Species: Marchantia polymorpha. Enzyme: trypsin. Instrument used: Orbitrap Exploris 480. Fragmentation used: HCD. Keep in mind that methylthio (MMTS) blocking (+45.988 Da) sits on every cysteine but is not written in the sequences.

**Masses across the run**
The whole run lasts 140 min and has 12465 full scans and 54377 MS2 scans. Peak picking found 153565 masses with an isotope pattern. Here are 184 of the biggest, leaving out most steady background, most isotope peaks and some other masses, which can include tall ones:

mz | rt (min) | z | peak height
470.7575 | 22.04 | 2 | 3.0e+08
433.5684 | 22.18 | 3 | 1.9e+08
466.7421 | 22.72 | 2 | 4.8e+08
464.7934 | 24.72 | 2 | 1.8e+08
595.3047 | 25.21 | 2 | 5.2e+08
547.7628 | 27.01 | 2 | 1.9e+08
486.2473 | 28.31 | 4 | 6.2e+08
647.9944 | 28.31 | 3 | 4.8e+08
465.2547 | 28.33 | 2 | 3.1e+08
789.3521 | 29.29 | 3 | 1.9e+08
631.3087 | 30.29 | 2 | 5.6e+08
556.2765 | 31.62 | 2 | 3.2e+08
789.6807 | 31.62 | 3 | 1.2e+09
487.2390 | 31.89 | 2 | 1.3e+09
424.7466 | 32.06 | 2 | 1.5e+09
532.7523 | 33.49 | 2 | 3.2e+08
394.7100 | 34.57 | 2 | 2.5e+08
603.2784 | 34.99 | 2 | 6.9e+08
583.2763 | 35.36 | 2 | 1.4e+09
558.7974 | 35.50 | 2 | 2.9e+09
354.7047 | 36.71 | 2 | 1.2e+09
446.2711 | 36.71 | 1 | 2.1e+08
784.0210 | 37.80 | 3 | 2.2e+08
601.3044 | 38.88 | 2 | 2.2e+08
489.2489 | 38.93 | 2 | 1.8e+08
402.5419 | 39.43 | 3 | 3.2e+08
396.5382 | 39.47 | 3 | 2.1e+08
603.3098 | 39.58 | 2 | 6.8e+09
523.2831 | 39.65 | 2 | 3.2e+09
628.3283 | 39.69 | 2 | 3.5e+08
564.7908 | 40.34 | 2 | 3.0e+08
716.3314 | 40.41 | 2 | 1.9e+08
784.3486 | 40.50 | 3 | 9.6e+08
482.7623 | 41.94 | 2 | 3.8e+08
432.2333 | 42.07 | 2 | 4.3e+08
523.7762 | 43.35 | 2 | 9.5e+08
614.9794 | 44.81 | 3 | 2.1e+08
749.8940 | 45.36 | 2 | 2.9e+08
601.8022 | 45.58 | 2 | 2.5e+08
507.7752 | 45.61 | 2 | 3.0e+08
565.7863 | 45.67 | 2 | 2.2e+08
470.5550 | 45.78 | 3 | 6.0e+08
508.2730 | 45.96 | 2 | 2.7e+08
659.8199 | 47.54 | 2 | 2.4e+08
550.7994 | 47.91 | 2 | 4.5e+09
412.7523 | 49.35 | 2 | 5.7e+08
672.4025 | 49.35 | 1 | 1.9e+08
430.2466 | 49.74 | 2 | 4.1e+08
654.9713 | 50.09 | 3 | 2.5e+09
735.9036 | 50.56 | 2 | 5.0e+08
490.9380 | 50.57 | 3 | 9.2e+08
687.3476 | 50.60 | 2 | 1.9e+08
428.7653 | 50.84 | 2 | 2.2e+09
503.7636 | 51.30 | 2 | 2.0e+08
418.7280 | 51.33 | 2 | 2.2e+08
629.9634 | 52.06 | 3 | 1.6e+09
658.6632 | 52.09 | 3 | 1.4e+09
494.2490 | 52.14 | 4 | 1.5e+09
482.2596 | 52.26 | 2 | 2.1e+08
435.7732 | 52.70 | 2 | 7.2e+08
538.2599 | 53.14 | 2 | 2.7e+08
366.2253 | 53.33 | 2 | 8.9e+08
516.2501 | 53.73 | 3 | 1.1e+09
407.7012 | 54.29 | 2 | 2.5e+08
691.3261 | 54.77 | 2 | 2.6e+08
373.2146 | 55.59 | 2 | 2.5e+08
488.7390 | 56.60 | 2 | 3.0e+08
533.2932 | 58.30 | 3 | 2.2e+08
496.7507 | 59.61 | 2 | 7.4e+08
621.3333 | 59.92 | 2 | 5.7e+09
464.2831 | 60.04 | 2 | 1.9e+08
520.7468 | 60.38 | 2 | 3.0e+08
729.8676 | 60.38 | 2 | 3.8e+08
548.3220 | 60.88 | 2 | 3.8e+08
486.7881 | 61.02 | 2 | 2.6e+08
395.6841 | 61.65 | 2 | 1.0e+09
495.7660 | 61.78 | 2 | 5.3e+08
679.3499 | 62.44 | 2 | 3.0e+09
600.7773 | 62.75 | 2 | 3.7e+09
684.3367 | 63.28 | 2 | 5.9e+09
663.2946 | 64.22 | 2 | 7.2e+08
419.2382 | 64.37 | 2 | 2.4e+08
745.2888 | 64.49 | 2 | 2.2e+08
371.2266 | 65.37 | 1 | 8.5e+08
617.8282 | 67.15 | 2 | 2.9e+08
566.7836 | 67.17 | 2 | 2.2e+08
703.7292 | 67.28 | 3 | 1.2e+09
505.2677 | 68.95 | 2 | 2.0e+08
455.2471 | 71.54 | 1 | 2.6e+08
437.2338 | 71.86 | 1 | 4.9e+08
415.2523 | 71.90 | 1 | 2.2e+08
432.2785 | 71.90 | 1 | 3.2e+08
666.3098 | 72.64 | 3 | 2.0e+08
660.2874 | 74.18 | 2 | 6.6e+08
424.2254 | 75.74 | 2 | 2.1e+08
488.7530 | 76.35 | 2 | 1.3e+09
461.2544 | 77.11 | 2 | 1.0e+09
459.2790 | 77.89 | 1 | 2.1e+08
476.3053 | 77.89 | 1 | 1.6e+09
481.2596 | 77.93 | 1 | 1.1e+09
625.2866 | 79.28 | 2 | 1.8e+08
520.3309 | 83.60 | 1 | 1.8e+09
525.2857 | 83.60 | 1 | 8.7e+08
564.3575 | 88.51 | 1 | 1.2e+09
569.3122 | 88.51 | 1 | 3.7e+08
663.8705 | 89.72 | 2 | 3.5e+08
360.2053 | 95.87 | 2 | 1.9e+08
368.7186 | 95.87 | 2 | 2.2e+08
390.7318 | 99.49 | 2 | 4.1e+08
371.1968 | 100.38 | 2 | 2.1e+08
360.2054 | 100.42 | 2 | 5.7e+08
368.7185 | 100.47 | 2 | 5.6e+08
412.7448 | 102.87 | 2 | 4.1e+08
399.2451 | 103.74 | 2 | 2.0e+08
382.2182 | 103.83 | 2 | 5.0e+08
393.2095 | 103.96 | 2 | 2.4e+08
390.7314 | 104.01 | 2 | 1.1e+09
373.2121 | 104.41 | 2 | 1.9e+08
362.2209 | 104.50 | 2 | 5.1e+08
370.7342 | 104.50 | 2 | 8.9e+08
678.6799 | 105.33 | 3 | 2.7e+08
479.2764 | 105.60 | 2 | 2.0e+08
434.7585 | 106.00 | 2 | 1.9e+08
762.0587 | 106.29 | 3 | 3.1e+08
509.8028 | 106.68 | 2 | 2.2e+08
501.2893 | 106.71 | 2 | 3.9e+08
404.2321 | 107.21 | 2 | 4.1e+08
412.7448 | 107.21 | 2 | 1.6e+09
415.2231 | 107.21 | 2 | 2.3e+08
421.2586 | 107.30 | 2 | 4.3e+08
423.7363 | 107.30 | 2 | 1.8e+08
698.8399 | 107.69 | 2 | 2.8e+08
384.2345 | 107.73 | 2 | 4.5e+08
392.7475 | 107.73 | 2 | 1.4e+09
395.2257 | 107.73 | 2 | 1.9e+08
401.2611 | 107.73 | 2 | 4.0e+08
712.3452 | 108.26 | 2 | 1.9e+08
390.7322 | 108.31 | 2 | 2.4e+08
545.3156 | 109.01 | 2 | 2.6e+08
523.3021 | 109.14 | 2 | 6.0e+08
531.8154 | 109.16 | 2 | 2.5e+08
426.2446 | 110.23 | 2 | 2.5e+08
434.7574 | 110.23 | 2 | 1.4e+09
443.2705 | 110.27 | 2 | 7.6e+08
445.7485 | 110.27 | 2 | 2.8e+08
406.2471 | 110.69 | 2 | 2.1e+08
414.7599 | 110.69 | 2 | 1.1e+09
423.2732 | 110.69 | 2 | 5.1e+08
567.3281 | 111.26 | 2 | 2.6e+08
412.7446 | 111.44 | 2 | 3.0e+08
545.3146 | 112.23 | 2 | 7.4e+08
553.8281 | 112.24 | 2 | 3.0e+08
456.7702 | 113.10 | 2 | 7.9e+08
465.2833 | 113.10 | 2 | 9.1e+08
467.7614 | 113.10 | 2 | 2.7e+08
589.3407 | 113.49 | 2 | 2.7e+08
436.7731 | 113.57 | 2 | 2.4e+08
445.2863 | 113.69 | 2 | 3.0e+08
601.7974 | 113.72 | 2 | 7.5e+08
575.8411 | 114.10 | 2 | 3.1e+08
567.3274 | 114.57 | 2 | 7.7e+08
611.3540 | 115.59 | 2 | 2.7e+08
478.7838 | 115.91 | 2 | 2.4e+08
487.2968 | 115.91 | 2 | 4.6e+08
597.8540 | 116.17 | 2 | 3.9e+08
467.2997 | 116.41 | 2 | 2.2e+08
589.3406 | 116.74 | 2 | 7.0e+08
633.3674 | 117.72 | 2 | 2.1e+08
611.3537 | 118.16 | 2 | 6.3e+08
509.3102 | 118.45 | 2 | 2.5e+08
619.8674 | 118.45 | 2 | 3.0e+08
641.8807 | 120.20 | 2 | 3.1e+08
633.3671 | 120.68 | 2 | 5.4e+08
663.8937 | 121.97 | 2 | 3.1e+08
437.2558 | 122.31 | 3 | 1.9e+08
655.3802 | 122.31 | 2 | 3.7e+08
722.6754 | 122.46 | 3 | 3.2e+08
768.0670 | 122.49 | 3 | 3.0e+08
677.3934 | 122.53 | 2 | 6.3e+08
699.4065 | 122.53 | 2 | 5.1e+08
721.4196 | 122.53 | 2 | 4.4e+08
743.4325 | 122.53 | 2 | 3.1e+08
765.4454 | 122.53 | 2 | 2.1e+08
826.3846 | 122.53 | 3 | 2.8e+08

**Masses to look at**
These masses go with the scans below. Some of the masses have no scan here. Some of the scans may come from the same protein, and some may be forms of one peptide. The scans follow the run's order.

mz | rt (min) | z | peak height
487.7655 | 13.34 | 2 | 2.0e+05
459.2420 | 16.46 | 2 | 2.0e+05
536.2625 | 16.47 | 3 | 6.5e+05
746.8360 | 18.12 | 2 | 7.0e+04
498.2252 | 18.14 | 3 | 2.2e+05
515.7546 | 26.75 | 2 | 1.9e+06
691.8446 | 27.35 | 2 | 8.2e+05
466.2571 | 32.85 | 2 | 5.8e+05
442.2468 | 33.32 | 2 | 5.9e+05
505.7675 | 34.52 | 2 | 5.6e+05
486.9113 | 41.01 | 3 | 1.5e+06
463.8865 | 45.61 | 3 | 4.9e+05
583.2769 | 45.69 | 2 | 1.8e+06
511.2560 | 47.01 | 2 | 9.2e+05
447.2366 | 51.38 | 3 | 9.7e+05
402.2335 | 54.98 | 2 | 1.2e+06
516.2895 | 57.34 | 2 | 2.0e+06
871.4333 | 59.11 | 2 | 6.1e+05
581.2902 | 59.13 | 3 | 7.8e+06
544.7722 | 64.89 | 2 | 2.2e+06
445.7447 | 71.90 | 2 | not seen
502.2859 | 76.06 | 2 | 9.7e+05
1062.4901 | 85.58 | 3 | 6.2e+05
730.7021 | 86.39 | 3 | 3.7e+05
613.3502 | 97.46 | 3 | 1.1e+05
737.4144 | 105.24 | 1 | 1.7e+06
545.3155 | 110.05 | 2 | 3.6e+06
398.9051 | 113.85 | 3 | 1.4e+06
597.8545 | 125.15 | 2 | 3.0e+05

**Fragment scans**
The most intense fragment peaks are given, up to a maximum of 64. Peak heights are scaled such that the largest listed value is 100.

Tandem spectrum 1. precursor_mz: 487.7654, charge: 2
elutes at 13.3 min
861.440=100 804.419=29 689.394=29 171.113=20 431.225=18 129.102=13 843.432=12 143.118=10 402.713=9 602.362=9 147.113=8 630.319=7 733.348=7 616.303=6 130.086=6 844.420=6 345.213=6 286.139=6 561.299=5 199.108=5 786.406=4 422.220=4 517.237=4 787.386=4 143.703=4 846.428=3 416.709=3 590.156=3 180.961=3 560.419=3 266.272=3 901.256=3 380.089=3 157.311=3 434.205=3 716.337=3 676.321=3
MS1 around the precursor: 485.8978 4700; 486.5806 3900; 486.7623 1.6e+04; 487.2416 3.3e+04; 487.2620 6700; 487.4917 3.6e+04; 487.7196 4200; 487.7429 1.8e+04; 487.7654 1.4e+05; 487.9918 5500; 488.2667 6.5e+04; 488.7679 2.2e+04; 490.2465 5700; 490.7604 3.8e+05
Proposed sequence: LGDSTRPTK (high)
Marked peaks: y8 = 861.440, y7 = 804.419, y6 = 689.394, b2 = 171.113, y8 2+ = 431.225, y1-H2O = 129.102, y8-H2O = 843.432, a2 = 143.118, y7 2+ = 402.713, y5 = 602.362, y1 = 147.113, b6 = 630.319, y1-NH3 = 130.086, y8-NH3 = 844.420, y3 = 345.213, b3 = 286.139, internal-PT = 199.108, y7-H2O = 786.406, y8-H2O 2+ = 422.220, y7-NH3 = 787.386

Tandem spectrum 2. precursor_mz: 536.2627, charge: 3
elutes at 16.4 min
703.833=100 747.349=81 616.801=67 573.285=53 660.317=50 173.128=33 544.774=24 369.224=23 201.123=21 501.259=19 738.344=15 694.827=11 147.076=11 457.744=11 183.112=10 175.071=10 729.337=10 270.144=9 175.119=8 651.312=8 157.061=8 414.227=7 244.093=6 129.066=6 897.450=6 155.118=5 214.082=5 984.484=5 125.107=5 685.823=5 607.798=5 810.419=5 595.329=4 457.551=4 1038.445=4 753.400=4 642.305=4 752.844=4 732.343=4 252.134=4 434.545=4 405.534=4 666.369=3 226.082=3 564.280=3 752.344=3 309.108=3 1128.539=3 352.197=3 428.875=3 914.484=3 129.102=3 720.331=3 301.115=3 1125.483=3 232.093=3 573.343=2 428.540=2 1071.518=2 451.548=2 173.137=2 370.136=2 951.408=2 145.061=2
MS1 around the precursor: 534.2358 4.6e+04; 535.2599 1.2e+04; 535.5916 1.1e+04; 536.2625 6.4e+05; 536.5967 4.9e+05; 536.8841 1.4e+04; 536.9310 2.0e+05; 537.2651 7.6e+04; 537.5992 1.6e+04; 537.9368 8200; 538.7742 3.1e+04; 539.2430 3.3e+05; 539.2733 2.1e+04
Proposed sequence: LSSSSGSSSGSASRPPR (high)
Marked peaks: y15 2+ = 703.833, y16 2+ = 747.349, y13 2+ = 616.801, y12 2+ = 573.285, y14 2+ = 660.317, a2 = 173.128, y11 2+ = 544.774, y3 = 369.224, b2 = 201.123, y10 2+ = 501.259, y16-H2O 2+ = 738.344, y15-H2O 2+ = 694.827, internal-SS-CO = 147.076, y9 2+ = 457.744, b2-H2O = 183.112, internal-SS = 175.071, b3-H2O = 270.144, y1 = 175.119, y14-H2O 2+ = 651.312, internal-SS-H2O = 157.061, y8 2+ = 414.227, y9-NH3 = 897.450, internal-SSG-H2O = 214.082, y10-NH3 = 984.484, y13-H2O 2+ = 607.798, y8-NH3 = 810.419, y5-NH3 = 595.329, y7-NH3 = 753.400, y6-NH3 = 666.369, y12-H2O 2+ = 564.280, y12-NH3 = 1128.539, y3-NH3 = 352.197, y9 = 914.484, internal-SSG = 232.093, y11-NH3 = 1071.518, internal-SG = 145.061

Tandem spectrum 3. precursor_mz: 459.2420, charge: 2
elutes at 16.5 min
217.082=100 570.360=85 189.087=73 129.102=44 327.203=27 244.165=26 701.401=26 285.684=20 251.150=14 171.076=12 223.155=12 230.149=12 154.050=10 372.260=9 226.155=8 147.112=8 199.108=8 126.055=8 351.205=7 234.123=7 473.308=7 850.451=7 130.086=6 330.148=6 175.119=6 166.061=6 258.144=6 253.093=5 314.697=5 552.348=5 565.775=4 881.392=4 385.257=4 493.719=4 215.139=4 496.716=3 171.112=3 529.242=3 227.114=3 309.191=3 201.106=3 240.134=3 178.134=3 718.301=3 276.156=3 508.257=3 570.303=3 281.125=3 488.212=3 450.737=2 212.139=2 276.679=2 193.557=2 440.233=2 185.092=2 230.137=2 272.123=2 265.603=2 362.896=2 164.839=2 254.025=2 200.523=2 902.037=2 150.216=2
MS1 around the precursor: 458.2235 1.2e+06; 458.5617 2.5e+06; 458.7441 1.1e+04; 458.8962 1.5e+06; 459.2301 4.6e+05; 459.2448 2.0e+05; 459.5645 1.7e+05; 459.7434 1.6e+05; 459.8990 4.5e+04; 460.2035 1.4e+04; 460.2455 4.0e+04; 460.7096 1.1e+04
Proposed sequence: SEMPTKPK (high)
Marked peaks: b2 = 217.082, y5 = 570.360, a2 = 189.087, y1-H2O = 129.102, internal-PTK = 327.203, y2 = 244.165, y6 = 701.401, y5 2+ = 285.684, internal-TK = 230.149, y3 = 372.260, y2-H2O = 226.155, y1 = 147.112, internal-PT = 199.108, y6 2+ = 351.205, y4 = 473.308, y1-NH3 = 130.086, internal-MPT = 330.148, y5-H2O = 552.348, internal-PT-CO = 171.112, internal-PTK-H2O = 309.191, internal-TK-H2O = 212.139, y5-H2O 2+ = 276.679

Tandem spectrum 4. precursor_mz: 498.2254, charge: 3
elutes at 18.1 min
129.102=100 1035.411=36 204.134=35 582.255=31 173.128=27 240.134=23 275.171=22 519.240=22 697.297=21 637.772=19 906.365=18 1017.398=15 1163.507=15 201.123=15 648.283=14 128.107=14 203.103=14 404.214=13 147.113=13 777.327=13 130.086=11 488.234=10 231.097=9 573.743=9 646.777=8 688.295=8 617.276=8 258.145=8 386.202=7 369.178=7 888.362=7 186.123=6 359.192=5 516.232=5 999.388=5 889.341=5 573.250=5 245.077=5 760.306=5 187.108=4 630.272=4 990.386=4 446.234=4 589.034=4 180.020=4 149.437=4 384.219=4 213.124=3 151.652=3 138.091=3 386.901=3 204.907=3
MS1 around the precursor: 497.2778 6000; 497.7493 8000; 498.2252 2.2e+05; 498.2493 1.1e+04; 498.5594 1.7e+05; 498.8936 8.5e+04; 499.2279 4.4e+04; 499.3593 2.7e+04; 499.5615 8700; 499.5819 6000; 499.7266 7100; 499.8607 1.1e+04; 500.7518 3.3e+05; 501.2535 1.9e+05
Proposed sequence: VTEKEEEEDEAGK (high)
Marked peaks: y1-H2O = 129.102, y9 = 1035.411, y2 = 204.134, y10 2+ = 582.255, a2 = 173.128, y3 = 275.171, y5 = 519.240, y12 2+ = 697.297, y11-H2O 2+ = 637.772, y8 = 906.365, y9-H2O = 1017.398, y10 = 1163.507, b2 = 201.123, y6 = 648.283, internal-TE-CO = 203.103, y4 = 404.214, y1 = 147.113, y7 = 777.327, y1-NH3 = 130.086, internal-TEKE = 488.234, internal-TE = 231.097, y10-NH3 2+ = 573.743, y11 2+ = 646.777, y12-H2O 2+ = 688.295, y3-NH3 = 258.145, y4-H2O = 386.202, y8-H2O = 888.362, y2-H2O = 186.123, internal-TEK = 359.192, internal-EKEE = 516.232, y8-NH3 = 889.341, y10-H2O 2+ = 573.250, internal-ED = 245.077, y2-NH3 = 187.108, y6-H2O = 630.272, y3 2+ = 138.091

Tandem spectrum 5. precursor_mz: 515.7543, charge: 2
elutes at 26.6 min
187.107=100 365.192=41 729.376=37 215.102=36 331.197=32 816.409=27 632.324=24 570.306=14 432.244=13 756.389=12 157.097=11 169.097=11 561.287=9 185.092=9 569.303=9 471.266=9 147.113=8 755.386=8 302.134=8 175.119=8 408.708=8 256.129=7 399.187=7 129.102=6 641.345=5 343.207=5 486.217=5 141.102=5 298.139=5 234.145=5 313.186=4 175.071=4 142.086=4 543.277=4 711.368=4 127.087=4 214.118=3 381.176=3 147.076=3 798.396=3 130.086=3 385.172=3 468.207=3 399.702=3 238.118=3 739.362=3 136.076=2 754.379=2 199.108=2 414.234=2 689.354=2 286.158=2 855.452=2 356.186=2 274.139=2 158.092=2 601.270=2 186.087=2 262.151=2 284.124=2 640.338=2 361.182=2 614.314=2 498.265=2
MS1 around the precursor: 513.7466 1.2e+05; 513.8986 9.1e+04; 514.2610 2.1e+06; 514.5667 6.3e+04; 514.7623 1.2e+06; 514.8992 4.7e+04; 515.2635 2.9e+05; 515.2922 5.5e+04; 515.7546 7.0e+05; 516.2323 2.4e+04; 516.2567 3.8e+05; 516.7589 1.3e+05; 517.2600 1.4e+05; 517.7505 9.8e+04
Proposed sequence: DVSPAETPSK (high)
Marked peaks: a2 = 187.107, y7 2+ = 365.192, y7 = 729.376, b2 = 215.102, y3 = 331.197, y8 = 816.409, y6 = 632.324, y4 = 432.244, internal-SP-CO = 157.097, internal-PA = 169.097, y5 = 561.287, internal-SP = 185.092, y1 = 147.113, b3 = 302.134, y8 2+ = 408.708, internal-SPA = 256.129, b4 = 399.187, y1-H2O = 129.102, internal-PA-CO = 141.102, internal-PAE = 298.139, y2 = 234.145, y3-H2O = 313.186, y5-H2O = 543.277, y7-H2O = 711.368, b4-H2O = 381.176, y8-H2O = 798.396, y1-NH3 = 130.086, internal-SPAE = 385.172, y8-H2O 2+ = 399.702, internal-SPA-H2O = 238.118, internal-TP = 199.108, y4-H2O = 414.234, y7-H2O 2+ = 356.186, a3 = 274.139, b3-H2O = 284.124, y6-H2O = 614.314
Probably mixed in: SSVNAPEPAR [z=2] - b2 = 175.071, y1 = 175.119, y3 = 343.207, y5 = 569.303, y6 = 640.338, y7 = 754.379

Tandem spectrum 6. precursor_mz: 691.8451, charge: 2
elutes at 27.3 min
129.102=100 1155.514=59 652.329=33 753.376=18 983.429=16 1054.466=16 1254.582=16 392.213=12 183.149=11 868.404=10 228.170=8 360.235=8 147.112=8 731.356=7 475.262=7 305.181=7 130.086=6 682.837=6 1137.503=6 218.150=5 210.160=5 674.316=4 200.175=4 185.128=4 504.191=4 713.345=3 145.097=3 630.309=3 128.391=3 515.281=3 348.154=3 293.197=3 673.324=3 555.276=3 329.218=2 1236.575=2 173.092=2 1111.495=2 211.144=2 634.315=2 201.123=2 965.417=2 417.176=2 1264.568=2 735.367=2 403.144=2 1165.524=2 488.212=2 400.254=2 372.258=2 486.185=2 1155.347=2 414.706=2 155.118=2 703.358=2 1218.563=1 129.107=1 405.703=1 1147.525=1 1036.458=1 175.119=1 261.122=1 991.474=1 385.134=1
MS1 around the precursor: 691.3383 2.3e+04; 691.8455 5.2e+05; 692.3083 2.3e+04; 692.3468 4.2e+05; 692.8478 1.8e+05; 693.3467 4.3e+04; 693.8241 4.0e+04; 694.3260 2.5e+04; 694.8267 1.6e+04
Proposed sequence: KVTADDTPYSSAK (high)
Marked peaks: y1-H2O = 129.102, y11 = 1155.514, y6 = 652.329, y7 = 753.376, y9 = 983.429, y10 = 1054.466, y12 = 1254.582, y4 = 392.213, y8 = 868.404, b2 = 228.170, y1 = 147.112, b7 = 731.356, y3 = 305.181, y1-NH3 = 130.086, parent-H2O 2+ = 682.837, y11-H2O = 1137.503, y2 = 218.150, b2-H2O = 210.160, a2 = 200.175, b7-H2O = 713.345, internal-TA-CO = 145.097, b6 = 630.309, b5 = 515.281, internal-PYS = 348.154, y5 = 555.276, b3 = 329.218, b12 = 1236.575, internal-TA = 173.092, b2-NH3 = 211.144, y6-H2O = 634.315, y2-NH3 = 201.123, y9-H2O = 965.417, y7-H2O = 735.367, internal-TADD = 403.144, b11 = 1165.524, b4 = 400.254, a4 = 372.258, b8 2+ = 414.706, a7 = 703.358, b12-H2O = 1218.563, b8-H2O 2+ = 405.703, b11-H2O = 1147.525, y10-H2O = 1036.458, internal-PY = 261.122, b9 = 991.474

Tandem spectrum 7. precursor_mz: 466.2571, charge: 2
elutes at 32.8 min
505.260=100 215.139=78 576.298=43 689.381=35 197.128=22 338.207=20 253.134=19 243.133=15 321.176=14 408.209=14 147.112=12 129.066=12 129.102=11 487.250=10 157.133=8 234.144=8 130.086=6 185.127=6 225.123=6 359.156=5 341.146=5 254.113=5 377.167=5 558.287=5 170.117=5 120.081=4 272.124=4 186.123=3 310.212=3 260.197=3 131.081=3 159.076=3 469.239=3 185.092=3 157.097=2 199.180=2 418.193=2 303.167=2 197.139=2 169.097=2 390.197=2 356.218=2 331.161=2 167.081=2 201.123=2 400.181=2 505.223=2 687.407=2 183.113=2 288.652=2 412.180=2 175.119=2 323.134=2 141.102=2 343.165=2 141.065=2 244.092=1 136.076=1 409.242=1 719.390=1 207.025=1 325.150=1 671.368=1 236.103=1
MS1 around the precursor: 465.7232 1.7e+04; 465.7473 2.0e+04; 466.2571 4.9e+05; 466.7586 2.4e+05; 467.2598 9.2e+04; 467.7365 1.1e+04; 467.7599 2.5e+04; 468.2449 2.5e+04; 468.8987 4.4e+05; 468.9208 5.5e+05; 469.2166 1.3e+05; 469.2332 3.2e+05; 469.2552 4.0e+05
Proposed sequence: EILAPSSSK (high)
Marked peaks: y5 = 505.260, a2 = 215.139, y6 = 576.298, y7 = 689.381, b3-H2O = 338.207, y5 2+ = 253.134, b2 = 243.133, y3 = 321.176, y4 = 408.209, y1 = 147.112, y1-H2O = 129.102, y5-H2O = 487.250, internal-LA-CO = 157.133, y2 = 234.144, y1-NH3 = 130.086, internal-LA = 185.127, b2-H2O = 225.123, internal-PSSS = 359.156, internal-PSS-H2O = 254.113, y6-H2O = 558.287, internal-PSS = 272.124, internal-PS = 185.092, internal-PS-CO = 157.097, y3-H2O = 303.167, internal-AP = 169.097, y4-H2O = 390.197, b3 = 356.218, internal-PS-H2O = 167.081, y6 2+ = 288.652, internal-AP-CO = 141.102, b4-H2O = 409.242, y7-H2O = 671.368

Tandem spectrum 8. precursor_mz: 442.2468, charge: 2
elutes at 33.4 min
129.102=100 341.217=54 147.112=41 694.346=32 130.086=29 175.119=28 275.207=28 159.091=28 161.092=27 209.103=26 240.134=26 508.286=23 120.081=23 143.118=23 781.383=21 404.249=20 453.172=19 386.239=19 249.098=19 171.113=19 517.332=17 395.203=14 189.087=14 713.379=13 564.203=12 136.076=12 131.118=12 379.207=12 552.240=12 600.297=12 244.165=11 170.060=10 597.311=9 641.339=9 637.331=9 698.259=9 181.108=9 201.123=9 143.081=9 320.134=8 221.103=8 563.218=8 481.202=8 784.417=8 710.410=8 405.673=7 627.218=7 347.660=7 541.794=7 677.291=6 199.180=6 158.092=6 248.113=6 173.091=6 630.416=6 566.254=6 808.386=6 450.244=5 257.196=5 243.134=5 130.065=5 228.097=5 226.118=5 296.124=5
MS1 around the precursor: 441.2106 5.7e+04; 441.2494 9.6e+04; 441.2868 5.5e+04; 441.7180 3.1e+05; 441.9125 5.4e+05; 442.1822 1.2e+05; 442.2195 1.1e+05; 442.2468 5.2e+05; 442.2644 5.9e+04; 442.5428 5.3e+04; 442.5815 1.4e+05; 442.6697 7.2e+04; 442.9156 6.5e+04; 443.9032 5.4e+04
Proposed sequence: VALSGDPPK (high)
Marked peaks: y1-H2O = 129.102, y3 = 341.217, y1 = 147.112, y1-NH3 = 130.086, a2 = 143.118, b2 = 171.113, y7 = 713.379, y6 = 600.297, y2 = 244.165, y8 = 784.417

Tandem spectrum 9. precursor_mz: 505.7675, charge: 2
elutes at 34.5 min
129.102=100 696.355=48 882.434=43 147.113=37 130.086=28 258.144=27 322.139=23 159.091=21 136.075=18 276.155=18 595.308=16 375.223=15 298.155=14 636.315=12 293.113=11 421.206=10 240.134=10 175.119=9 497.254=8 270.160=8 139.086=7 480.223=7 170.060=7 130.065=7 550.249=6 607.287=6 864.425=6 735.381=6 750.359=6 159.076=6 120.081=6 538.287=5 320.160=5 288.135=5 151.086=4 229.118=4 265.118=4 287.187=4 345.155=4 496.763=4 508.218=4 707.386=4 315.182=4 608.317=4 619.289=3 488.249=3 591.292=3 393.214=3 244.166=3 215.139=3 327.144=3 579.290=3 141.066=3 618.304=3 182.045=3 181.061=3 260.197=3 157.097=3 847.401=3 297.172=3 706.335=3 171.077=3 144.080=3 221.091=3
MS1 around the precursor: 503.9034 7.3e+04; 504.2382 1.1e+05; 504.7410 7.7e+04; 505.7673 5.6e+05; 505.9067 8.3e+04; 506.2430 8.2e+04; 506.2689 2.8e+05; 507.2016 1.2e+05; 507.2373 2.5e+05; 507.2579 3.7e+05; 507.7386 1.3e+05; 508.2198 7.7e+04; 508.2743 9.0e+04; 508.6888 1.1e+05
Proposed sequence: KWTGYVEK (high)
Marked peaks: y1-H2O = 129.102, y6 = 696.355, y7 = 882.434, y1 = 147.113, y1-NH3 = 130.086, y2-H2O = 258.144, internal-TGY = 322.139, imm W = 159.091, imm Y = 136.075, y2 = 276.155, y5 = 595.308, y3 = 375.223, y5 2+ = 298.155, b5 = 636.315, internal-TGYV = 421.206, parent-NH3 2+ = 497.254, b7 = 864.425, b6 = 735.381, internal-TG = 159.076, y4 = 538.287, internal-GYV = 320.160, internal-WT = 288.135, internal-VE = 229.118, a2 = 287.187, internal-WTG = 345.155, parent-H2O 2+ = 496.763, internal-WTGY = 508.218, a6 = 707.386, b2 = 315.182, a5 = 608.317, b5-NH3 = 619.289, internal-WTG-H2O = 327.144, internal-TG-H2O = 141.066, b5-H2O = 618.304, b7-NH3 = 847.401, b2-H2O = 297.172, internal-GY = 221.091

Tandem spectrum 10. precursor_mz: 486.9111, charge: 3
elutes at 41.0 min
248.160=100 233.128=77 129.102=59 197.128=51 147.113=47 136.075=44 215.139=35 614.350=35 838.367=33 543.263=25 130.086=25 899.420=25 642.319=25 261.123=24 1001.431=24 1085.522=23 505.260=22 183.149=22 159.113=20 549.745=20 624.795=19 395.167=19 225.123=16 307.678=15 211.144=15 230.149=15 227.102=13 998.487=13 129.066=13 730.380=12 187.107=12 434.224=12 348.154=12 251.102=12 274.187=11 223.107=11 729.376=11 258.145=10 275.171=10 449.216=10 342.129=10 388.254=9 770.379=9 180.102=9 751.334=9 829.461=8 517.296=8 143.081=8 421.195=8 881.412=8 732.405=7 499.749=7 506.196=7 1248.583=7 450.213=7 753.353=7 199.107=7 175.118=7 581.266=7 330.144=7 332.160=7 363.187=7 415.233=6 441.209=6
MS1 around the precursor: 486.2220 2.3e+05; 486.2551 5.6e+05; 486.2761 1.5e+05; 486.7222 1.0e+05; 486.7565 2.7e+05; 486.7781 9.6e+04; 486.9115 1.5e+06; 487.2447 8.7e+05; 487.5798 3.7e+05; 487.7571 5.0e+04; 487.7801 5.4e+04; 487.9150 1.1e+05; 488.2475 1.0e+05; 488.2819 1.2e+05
Proposed sequence: LPYSVEQHAADTK (high)
Marked peaks: y2 = 248.160, internal-PY-CO = 233.128, y1-H2O = 129.102, y1 = 147.113, imm Y = 136.075, y10 2+ = 543.263, y1-NH3 = 130.086, y8 = 899.420, y6 = 642.319, internal-PY = 261.123, y10 = 1085.522, y5 = 505.260, a2 = 183.149, internal-SV-CO = 159.113, y11 2+ = 624.795, internal-EQH = 395.167, b2 = 211.144, y2-H2O = 230.149, y9 = 998.487, internal-SV = 187.107, y4 = 434.224, internal-PYS = 348.154, internal-YS = 251.102, internal-YS-CO = 223.107, y12 3+ = 449.216, y7 = 770.379, internal-AA = 143.081, y8-H2O = 881.412, y9 2+ = 499.749, y11 = 1248.583, y8 2+ = 450.213, y7-NH3 = 753.353, internal-PYS-H2O = 330.144, y3 = 363.187, y8-H2O 2+ = 441.209

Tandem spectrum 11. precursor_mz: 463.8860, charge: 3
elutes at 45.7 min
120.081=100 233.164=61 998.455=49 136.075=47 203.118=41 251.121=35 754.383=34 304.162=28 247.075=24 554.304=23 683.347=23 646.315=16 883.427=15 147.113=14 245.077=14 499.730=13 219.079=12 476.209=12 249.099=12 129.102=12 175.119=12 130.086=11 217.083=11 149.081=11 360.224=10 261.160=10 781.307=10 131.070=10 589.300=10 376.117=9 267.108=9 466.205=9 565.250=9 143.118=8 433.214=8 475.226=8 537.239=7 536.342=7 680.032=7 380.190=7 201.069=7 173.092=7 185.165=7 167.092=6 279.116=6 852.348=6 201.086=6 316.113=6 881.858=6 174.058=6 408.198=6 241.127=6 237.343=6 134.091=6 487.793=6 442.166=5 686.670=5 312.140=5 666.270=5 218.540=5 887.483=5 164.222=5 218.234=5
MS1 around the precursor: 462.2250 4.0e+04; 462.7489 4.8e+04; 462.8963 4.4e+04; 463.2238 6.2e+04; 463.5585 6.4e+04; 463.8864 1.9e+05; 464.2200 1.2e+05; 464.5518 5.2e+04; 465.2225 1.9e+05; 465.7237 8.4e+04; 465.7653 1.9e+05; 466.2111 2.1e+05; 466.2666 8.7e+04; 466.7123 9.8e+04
Proposed sequence: IFMDEAEGHAAAK (high)
Marked peaks: imm F = 120.081, a2 = 233.164, y10 = 998.455, internal-FM-CO = 251.121, y8 = 754.383, internal-MD = 247.075, y6 = 554.304, y7 = 683.347, y9 = 883.427, y1 = 147.113, internal-DE = 245.077, y10 2+ = 499.730, internal-MD-CO = 219.079, y1-H2O = 129.102, y1-NH3 = 130.086, internal-DE-CO = 217.083, y4 = 360.224, b2 = 261.160, internal-MDE = 376.117, y11 2+ = 565.250, y9-H2O 2+ = 433.214, internal-EA-CO = 173.092, internal-FM = 279.116, internal-EA = 201.086, internal-DEA = 316.113

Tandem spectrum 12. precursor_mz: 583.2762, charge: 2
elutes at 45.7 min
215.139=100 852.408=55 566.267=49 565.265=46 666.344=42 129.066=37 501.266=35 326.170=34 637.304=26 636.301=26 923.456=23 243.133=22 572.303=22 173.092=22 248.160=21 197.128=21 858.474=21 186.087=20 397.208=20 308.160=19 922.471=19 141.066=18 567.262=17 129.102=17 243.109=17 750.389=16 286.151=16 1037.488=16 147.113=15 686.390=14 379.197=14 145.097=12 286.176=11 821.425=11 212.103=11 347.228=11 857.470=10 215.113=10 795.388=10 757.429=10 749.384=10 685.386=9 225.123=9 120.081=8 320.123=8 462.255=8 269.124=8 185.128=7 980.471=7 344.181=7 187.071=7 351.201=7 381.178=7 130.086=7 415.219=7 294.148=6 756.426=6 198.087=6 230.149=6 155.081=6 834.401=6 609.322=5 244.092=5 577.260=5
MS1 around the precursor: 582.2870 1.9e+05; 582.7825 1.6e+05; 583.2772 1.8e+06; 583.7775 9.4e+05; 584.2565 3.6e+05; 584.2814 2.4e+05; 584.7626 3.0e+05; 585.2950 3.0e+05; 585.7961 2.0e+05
Proposed sequence: GAGGAGEGFDVTK (high)
Marked peaks: y8 = 852.408, y6 = 666.344, b2 = 129.066, y2 = 248.160, b3 = 186.087, y1-H2O = 129.102, b4 = 243.109, y11 = 1037.488, y1 = 147.113, y3 = 347.228, a4 = 215.113, y7 = 795.388, imm F = 120.081, internal-GFD = 320.123, y4 = 462.255, y10 = 980.471, y1-NH3 = 130.086, y2-H2O = 230.149, y8-H2O = 834.401, y5 = 609.322, internal-GEG = 244.092

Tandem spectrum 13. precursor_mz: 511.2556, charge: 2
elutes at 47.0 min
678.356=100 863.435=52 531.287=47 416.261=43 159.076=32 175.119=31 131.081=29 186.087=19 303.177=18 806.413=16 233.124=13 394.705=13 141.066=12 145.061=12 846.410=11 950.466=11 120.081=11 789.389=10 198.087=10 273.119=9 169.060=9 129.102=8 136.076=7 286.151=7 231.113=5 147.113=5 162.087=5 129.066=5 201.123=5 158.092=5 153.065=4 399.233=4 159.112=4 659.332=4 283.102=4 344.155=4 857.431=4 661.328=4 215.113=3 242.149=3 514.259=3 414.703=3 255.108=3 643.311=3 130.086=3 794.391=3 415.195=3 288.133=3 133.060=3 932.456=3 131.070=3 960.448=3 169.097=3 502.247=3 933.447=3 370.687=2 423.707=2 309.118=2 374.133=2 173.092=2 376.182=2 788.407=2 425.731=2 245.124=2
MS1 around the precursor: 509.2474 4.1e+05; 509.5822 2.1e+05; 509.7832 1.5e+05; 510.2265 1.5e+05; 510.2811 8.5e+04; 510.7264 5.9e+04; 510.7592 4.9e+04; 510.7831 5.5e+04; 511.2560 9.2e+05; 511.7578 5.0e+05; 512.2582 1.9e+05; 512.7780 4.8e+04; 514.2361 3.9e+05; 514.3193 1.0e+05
Proposed sequence: ASGQFDLQR (high)
Marked peaks: y5 = 678.356, y7 = 863.435, y4 = 531.287, y3 = 416.261, b2 = 159.076, y1 = 175.119, a2 = 131.081, internal-GQ = 186.087, y2 = 303.177, y6 = 806.413, y6-H2O 2+ = 394.705, b2-H2O = 141.066, internal-SG = 145.061, y7-NH3 = 846.410, y8 = 950.466, imm F = 120.081, y6-NH3 = 789.389, b3-H2O = 198.087, internal-SGQ = 273.119, y2-NH3 = 286.151, y1-NH3 = 158.092, y3-NH3 = 399.233, b4 = 344.155, y5-NH3 = 661.328, internal-LQ = 242.149, y4-NH3 = 514.259, internal-SGQ-H2O = 255.108, y8-H2O = 932.456, parent-H2O 2+ = 502.247, y8-NH3 = 933.447, y7-NH3 2+ = 423.707, y6-H2O = 788.407

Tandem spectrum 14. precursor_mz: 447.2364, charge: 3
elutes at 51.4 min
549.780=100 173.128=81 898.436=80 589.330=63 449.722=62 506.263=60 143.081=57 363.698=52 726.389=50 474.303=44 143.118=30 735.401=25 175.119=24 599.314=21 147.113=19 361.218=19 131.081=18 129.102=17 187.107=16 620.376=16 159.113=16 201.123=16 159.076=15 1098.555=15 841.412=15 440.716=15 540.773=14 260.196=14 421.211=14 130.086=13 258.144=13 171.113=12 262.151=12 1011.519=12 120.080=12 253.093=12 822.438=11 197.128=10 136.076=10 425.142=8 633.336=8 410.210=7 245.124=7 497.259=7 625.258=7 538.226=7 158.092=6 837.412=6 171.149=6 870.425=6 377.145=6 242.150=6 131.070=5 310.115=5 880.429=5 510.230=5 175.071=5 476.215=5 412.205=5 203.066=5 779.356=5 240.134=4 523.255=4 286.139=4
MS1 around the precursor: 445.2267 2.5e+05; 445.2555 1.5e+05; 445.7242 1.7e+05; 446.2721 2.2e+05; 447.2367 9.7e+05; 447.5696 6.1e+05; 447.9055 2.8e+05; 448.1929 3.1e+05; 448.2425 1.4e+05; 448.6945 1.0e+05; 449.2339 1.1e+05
Proposed sequence: AAVSLGDHDIVSR (high)
Marked peaks: y10 2+ = 549.780, internal-SL-CO = 173.128, y8 = 898.436, y5 = 589.330, y8 2+ = 449.722, y9 2+ = 506.263, b2 = 143.081, y6 2+ = 363.698, y6 = 726.389, y4 = 474.303, internal-AV-CO = 143.118, y1 = 175.119, y11 2+ = 599.314, y3 = 361.218, internal-VS = 187.107, internal-VS-CO = 159.113, internal-SL = 201.123, y10 = 1098.555, y7 = 841.412, y8-H2O 2+ = 440.716, y10-H2O 2+ = 540.773, y7 2+ = 421.211, internal-AVS = 258.144, internal-AV = 171.113, y2 = 262.151, y9 = 1011.519, internal-DH = 253.093, internal-GDHD = 425.142, y2-NH3 = 245.124, y9-H2O 2+ = 497.259, y1-NH3 = 158.092, b3 = 242.150, internal-GDH = 310.115, y8-H2O = 880.429, y7-H2O 2+ = 412.205, internal-AVS-H2O = 240.134, internal-LGD = 286.139

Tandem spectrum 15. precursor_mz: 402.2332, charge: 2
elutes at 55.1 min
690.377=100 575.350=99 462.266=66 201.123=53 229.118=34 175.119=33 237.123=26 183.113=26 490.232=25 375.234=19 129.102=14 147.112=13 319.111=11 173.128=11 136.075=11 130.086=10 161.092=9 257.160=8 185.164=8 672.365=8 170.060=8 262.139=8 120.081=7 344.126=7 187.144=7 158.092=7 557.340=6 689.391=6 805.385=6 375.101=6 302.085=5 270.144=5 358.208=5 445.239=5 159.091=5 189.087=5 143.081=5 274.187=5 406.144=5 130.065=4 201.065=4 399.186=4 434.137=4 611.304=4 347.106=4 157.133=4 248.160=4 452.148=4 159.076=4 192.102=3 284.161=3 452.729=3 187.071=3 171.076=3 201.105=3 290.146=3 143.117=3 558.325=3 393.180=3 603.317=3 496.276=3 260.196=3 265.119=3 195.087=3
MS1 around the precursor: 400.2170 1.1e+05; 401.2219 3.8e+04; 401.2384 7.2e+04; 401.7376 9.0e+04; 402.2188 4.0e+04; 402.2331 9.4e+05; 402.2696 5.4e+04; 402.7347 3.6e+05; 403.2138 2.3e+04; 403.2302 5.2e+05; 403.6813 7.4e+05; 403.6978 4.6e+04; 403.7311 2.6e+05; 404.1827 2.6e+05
Proposed sequence: LDLSTVR (high)
Marked peaks: y6 = 690.377, y5 = 575.350, y4 = 462.266, a2 = 201.123, b2 = 229.118, y1 = 175.119, y3 = 375.234, internal-ST-CO = 161.092, y2-NH3 = 257.160, y6-H2O = 672.365, y1-NH3 = 158.092, y5-H2O = 557.340, y3-NH3 = 358.208, y4-NH3 = 445.239, internal-ST = 189.087, y2 = 274.187, internal-ST-H2O = 171.076, y5-NH3 = 558.325

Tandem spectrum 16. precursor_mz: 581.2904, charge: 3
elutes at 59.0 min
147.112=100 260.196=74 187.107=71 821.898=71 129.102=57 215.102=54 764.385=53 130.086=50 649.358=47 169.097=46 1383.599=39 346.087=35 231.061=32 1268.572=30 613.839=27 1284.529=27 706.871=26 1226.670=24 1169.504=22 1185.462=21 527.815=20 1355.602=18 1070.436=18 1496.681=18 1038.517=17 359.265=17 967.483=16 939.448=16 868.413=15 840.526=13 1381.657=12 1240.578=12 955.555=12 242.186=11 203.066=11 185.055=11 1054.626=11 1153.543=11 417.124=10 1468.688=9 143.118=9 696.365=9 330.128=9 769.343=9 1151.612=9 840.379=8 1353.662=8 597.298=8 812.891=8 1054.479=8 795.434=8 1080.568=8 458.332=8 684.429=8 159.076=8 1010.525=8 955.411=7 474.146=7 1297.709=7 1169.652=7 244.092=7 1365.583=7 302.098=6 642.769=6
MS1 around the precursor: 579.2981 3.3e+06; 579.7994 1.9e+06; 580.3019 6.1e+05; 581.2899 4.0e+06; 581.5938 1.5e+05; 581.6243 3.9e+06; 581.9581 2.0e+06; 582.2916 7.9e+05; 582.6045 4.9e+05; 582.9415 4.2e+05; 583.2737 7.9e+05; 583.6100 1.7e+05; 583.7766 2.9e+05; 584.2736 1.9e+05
Proposed sequence: VDDDAGDVDRPEVVLK (high)
Marked peaks: y1 = 147.112, y2 = 260.196, a2 = 187.107, y15 2+ = 821.898, y1-H2O = 129.102, b2 = 215.102, y14 2+ = 764.385, y1-NH3 = 130.086, y12 2+ = 649.358, b13 = 1383.599, internal-DDD = 346.087, internal-DD = 231.061, y11 2+ = 613.839, b12 = 1284.529, y13 2+ = 706.871, y11 = 1226.670, y9 2+ = 527.815, a13 = 1355.602, y3 = 359.265, y7 = 840.526, y8 = 955.555, y2-H2O = 242.186, internal-DD-CO = 203.066, y9 = 1054.626, internal-DDDA = 417.124, b3 = 330.128, y15-H2O 2+ = 812.891, y4 = 458.332, y6 = 684.429, y12 = 1297.709, y10 = 1169.652, internal-DAG = 244.092, b13-H2O = 1365.583, internal-DDA = 302.098, b12 2+ = 642.769

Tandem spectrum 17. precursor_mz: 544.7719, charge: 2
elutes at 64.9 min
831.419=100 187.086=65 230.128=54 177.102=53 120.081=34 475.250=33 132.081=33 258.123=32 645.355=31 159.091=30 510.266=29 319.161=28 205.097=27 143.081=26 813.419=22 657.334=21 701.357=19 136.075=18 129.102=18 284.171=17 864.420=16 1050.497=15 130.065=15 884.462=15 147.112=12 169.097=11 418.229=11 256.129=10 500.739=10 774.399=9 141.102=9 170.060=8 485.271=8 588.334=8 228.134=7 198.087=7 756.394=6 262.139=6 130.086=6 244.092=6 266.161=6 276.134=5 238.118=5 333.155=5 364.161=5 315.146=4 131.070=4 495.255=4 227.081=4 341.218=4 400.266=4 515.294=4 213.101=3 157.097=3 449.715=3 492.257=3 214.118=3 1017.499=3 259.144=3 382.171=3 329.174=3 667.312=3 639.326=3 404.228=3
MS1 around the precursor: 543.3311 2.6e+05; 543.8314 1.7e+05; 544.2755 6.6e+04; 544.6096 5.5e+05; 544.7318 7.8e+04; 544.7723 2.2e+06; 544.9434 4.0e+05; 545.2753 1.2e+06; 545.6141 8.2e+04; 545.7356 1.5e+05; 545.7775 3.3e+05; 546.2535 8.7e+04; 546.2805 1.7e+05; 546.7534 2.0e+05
Proposed sequence: AWGEGLGVGDK (high)
Marked peaks: y9 = 831.419, a2 = 230.128, y5 = 475.250, b2 = 258.123, y7 = 645.355, imm W = 159.091, y3 = 319.161, y1-H2O = 129.102, y1 = 147.112, y4 = 418.229, y10-NH3 2+ = 500.739, y8 = 774.399, y6 = 588.334, internal-GLG = 228.134, y8-H2O = 756.394, y2 = 262.139, y1-NH3 = 130.086, internal-GEG = 244.092, b3 = 315.146, internal-GV = 157.097, y10 = 1017.499
Probably mixed in: AAAPASIWYGEDRPK [z=3] - b2 = 143.081, b3 = 214.118, y3 = 400.266, y4 = 515.294, y6 = 701.357, y7 = 864.420, y8 = 1050.497

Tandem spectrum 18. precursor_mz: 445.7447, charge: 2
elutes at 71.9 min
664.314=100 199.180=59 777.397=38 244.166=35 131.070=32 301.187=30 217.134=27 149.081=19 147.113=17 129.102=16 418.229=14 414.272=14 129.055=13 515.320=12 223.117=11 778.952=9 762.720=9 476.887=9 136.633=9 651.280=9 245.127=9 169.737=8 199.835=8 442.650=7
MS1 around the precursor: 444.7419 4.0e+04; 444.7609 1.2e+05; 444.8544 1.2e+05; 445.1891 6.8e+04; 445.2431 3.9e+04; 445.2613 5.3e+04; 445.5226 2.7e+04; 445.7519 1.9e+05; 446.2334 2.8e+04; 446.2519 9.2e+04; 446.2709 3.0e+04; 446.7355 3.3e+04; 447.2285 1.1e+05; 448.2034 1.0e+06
Proposed sequence: IICTLGPK (high)
Marked peaks: y6 = 664.314, a2 = 199.180, y7 = 777.397, y2 = 244.166, y3 = 301.187, y1 = 147.113, y1-H2O = 129.102, y4 = 414.272, y5 = 515.320

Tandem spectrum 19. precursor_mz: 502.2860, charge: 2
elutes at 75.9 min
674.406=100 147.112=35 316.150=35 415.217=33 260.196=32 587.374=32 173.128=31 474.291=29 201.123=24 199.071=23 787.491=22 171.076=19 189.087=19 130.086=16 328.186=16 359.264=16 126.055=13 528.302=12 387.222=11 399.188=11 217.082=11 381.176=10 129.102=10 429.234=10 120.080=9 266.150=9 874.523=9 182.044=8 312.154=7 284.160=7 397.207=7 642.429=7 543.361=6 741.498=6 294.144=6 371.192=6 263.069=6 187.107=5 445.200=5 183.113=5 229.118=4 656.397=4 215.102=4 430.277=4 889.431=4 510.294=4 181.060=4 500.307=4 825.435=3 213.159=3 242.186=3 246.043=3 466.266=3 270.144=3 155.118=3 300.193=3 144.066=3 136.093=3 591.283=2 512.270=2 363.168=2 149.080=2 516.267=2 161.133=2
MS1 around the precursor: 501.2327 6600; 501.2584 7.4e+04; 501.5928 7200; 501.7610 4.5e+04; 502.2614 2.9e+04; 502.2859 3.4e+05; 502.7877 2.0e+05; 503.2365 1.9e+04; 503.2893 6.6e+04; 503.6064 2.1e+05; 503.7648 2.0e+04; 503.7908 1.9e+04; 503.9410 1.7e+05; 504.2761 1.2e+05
Proposed sequence: ESLSLDVIK (high)
Marked peaks: y6 = 674.406, y1 = 147.112, internal-SLD = 316.150, internal-SLDV = 415.217, y2 = 260.196, y5 = 587.374, internal-SL-CO = 173.128, y4 = 474.291, internal-SL = 201.123, b2-H2O = 199.071, y7 = 787.491, a2 = 189.087, y1-NH3 = 130.086, internal-LDV = 328.186, y3 = 359.264, b4-H2O = 399.188, b2 = 217.082, y1-H2O = 129.102, internal-LSLD = 429.234, y8 = 874.523, b3-H2O = 312.154, internal-DV-CO = 187.107, internal-SL-H2O = 183.113, internal-LD = 229.118, y6-H2O = 656.397, internal-DV = 215.102, internal-VI = 213.159, y2-H2O = 242.186, b5-H2O = 512.270

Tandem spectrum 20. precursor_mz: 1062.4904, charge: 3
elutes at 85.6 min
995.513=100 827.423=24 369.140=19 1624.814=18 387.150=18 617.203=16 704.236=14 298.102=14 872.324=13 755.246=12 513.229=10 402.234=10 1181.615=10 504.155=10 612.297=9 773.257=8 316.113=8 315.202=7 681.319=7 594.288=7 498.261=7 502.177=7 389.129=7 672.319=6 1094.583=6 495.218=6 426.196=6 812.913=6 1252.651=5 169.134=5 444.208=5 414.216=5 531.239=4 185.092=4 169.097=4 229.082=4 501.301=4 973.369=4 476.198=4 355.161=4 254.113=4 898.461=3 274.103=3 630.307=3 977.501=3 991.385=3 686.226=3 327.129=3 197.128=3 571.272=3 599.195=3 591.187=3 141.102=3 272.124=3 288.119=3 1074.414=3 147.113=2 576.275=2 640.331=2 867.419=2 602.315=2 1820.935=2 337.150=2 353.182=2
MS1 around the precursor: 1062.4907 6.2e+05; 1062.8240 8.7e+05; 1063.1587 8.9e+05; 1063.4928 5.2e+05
Proposed sequence: [Acetyl]-ADSADDSSVTTSADPVPSSTASVPAPNDVSPAK (high)
Marked peaks: y10 = 995.513, y8 = 827.423, b4-H2O = 369.140, y17 = 1624.814, b4 = 387.150, b6 = 617.203, b7 = 704.236, b3-H2O = 298.102, b9-H2O = 872.324, internal-PNDVS = 513.229, y4 = 402.234, y12 = 1181.615, b8-H2O = 773.257, b3 = 316.113, y3 = 315.202, internal-PAPNDV = 594.288, y10 2+ = 498.261, b5 = 502.177, internal-DSAD = 389.129, y11 = 1094.583, internal-PAPND = 495.218, internal-PNDV = 426.196, y17 2+ = 812.913, y13 = 1252.651, internal-PV-CO = 169.134, internal-PSSTA = 444.208, y8 2+ = 414.216, internal-PSSTAS = 531.239, internal-PS = 185.092, internal-PA = 169.097, b2 = 229.082, y5 = 501.301, b10-H2O = 973.369, internal-PSS-H2O = 254.113, y9 = 898.461, internal-DSA = 274.103, y10-H2O = 977.501, b10 = 991.385, b7-H2O = 686.226, internal-PND = 327.129, internal-PV = 197.128, b6-H2O = 599.195, internal-PA-CO = 141.102, internal-PSS = 272.124, a3 = 288.119, b11-H2O = 1074.414, y1 = 147.113, y19 = 1820.935

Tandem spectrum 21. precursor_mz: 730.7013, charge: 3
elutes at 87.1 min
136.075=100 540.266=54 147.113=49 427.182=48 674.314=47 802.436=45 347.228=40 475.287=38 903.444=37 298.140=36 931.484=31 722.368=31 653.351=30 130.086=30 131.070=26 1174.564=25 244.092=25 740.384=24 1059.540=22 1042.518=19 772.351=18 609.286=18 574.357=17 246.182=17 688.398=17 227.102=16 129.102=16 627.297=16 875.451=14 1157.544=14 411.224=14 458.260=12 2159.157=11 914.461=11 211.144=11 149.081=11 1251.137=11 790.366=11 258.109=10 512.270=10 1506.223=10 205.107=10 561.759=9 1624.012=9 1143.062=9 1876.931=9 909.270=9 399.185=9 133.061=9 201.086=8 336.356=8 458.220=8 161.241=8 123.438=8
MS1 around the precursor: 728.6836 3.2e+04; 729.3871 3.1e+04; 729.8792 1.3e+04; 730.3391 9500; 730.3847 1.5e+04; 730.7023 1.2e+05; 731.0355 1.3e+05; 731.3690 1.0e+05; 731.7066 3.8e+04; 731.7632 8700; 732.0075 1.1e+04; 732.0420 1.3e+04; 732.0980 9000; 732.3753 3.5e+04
Proposed sequence: LPEAELSYLDQENNVQTVK (high)
Marked peaks: imm Y = 136.075, b5 = 540.266, y1 = 147.113, internal-PEAE = 427.182, y7 = 802.436, y3 = 347.228, y4 = 475.287, b8 = 903.444, internal-PEA = 298.140, y8 = 931.484, b7-H2O = 722.368, b6 = 653.351, y1-NH3 = 130.086, y10 = 1174.564, internal-DQ = 244.092, b7 = 740.384, y9 = 1059.540, y9-NH3 = 1042.518, y5 = 574.357, y2 = 246.182, y6 = 688.398, internal-PE = 227.102, y1-H2O = 129.102, internal-PEAELS = 627.297, a8 = 875.451, y10-NH3 = 1157.544, b4 = 411.224, y4-NH3 = 458.260, y8-NH3 = 914.461, b2 = 211.144, internal-QE = 258.109, a5 = 512.270, internal-EA = 201.086

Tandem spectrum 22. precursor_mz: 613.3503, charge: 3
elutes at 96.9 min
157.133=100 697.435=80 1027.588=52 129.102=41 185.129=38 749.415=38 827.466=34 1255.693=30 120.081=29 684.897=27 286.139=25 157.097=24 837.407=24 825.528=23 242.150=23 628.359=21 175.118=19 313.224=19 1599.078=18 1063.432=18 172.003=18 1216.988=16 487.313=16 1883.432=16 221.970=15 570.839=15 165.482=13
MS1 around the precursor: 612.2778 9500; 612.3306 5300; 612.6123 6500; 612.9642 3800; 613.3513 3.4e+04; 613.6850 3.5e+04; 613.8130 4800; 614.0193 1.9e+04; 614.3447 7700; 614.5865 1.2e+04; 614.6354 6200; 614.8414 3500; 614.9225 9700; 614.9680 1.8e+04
Proposed sequence: ALGVELDLSDKPVGLGVR (high)
Marked peaks: a2 = 157.133, y7 = 697.435, y10 = 1027.588, internal-GV-CO = 129.102, b2 = 185.129, y14 2+ = 749.415, y16 2+ = 827.466, y12 = 1255.693, y13 2+ = 684.897, internal-GVE = 286.139, internal-GV = 157.097, y8 = 825.528, b3 = 242.150, y12 2+ = 628.359, y1 = 175.118, y11 2+ = 570.839

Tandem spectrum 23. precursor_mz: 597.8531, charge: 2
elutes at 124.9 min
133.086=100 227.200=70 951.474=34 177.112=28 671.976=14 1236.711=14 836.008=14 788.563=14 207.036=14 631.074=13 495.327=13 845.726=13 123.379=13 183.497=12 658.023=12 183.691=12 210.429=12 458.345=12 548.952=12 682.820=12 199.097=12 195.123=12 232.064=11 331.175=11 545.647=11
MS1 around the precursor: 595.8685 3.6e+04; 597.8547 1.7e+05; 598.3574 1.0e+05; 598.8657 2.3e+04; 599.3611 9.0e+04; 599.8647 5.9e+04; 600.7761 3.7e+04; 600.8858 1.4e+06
Proposed sequence: unassigned

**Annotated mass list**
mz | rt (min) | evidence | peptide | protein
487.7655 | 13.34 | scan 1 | LGDSTRPTK | Protein kinase domain-containing protein (A0A176WFX3)
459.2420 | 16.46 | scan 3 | SEMPTKPK | RNA helicase (A0A176VDJ7)
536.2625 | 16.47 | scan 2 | LSSSSGSSSGSASRPPR | Protein kinase domain-containing protein (A0A176WFX3)
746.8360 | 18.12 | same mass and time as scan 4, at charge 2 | VTEKEEEEDEAGK | Ubiquitin carboxyl-terminal hydrolase (A0A176VP45)
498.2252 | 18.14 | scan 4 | VTEKEEEEDEAGK | Ubiquitin carboxyl-terminal hydrolase (A0A176VP45)
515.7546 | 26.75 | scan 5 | DVSPAETPSK | RNA helicase (A0A176VDJ7)
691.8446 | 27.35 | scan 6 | KVTADDTPYSSAK | RNA helicase (A0A176VDJ7)
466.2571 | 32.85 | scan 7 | EILAPSSSK | OBG-type G domain-containing protein (A0A176VQN8)
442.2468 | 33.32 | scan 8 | VALSGDPPK | Ubiquitin carboxyl-terminal hydrolase (A0A176VP45)
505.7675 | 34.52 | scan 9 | KWTGYVEK | Uncharacterized protein (A0A176VRD3)
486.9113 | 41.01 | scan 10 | LPYSVEQHAADTK | Alpha-type protein kinase domain-containing protein (A0A176VWR4)
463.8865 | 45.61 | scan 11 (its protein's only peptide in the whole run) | IFMDEAEGHAAAK | Glycosyltransferase (A0A176VUA5) (rests on one peptide)
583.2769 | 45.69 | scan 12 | GAGGAGEGFDVTK | OBG-type G domain-containing protein (A0A176VQN8)
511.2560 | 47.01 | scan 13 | ASGQFDLQR | Alpha-type protein kinase domain-containing protein (A0A176VWR4)
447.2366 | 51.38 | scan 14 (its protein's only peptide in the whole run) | AAVSLGDHDIVSR | Uncharacterized protein (A0A176VWZ8) (rests on one peptide)
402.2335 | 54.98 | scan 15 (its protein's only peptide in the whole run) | LDLSTVR | START domain-containing protein (A0A176WDW0) (rests on one peptide)
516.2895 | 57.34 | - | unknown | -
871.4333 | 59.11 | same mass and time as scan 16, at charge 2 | VDDDAGDVDRPEVVLK | RNA helicase (A0A176VDJ7)
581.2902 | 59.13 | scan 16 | VDDDAGDVDRPEVVLK | RNA helicase (A0A176VDJ7)
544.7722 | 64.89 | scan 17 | AWGEGLGVGDK | peptidylprolyl isomerase (A0A176W0D8)
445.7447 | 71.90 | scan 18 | IICTLGPK | Pyruvate kinase (A0A176VWU9)
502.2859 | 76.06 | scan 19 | ESLSLDVIK | RNA helicase (A0A176VDJ7)
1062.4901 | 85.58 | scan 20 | [Acetyl]-ADSADDSSVTTSADPVPSSTASVPAPNDVSPAK | RNA helicase (A0A176VDJ7)
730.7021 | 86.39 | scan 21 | LPEAELSYLDQENNVQTVK | peptidylprolyl isomerase (A0A176W0D8)
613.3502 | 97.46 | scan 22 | ALGVELDLSDKPVGLGVR | peptidylprolyl isomerase (A0A176W0D8)
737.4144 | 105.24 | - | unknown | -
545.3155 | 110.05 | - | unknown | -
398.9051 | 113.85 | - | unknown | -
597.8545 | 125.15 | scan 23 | unknown | -

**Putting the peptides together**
- Scans 1 and 2: 2 peptides of Protein kinase domain-containing protein (AXG93_2912s1380, A0A176WFX3). These scans cover residues 75-83 and 476-492 of its 510 residues.
- Scans 3, 5, 6, 16, 19 and 20: 6 peptides of RNA helicase (AXG93_1923s1700, A0A176VDJ7). These scans cover residues 2-34, 59-68, 72-79, 100-115, 132-144 and 360-368 of its 548 residues.
- Scans 4 and 8: 2 peptides of Ubiquitin carboxyl-terminal hydrolase (AXG93_2381s1230, A0A176VP45). These scans cover residues 386-398 and 795-803 of its 816 residues.
- Scans 7 and 12: 2 peptides of OBG-type G domain-containing protein (AXG93_3271s1090, A0A176VQN8). These scans cover residues 41-62 of its 379 residues.
- Scans 10 and 13: 2 peptides of Alpha-type protein kinase domain-containing protein (AXG93_1420s1030, A0A176VWR4). These scans cover residues 53-74 of its 1987 residues.
- Scans 17, 21 and 22: 3 peptides of peptidylprolyl isomerase (AXG93_1406s1220, A0A176W0D8). These scans cover residues 157-175, 234-244 and 258-275 of its 427 residues.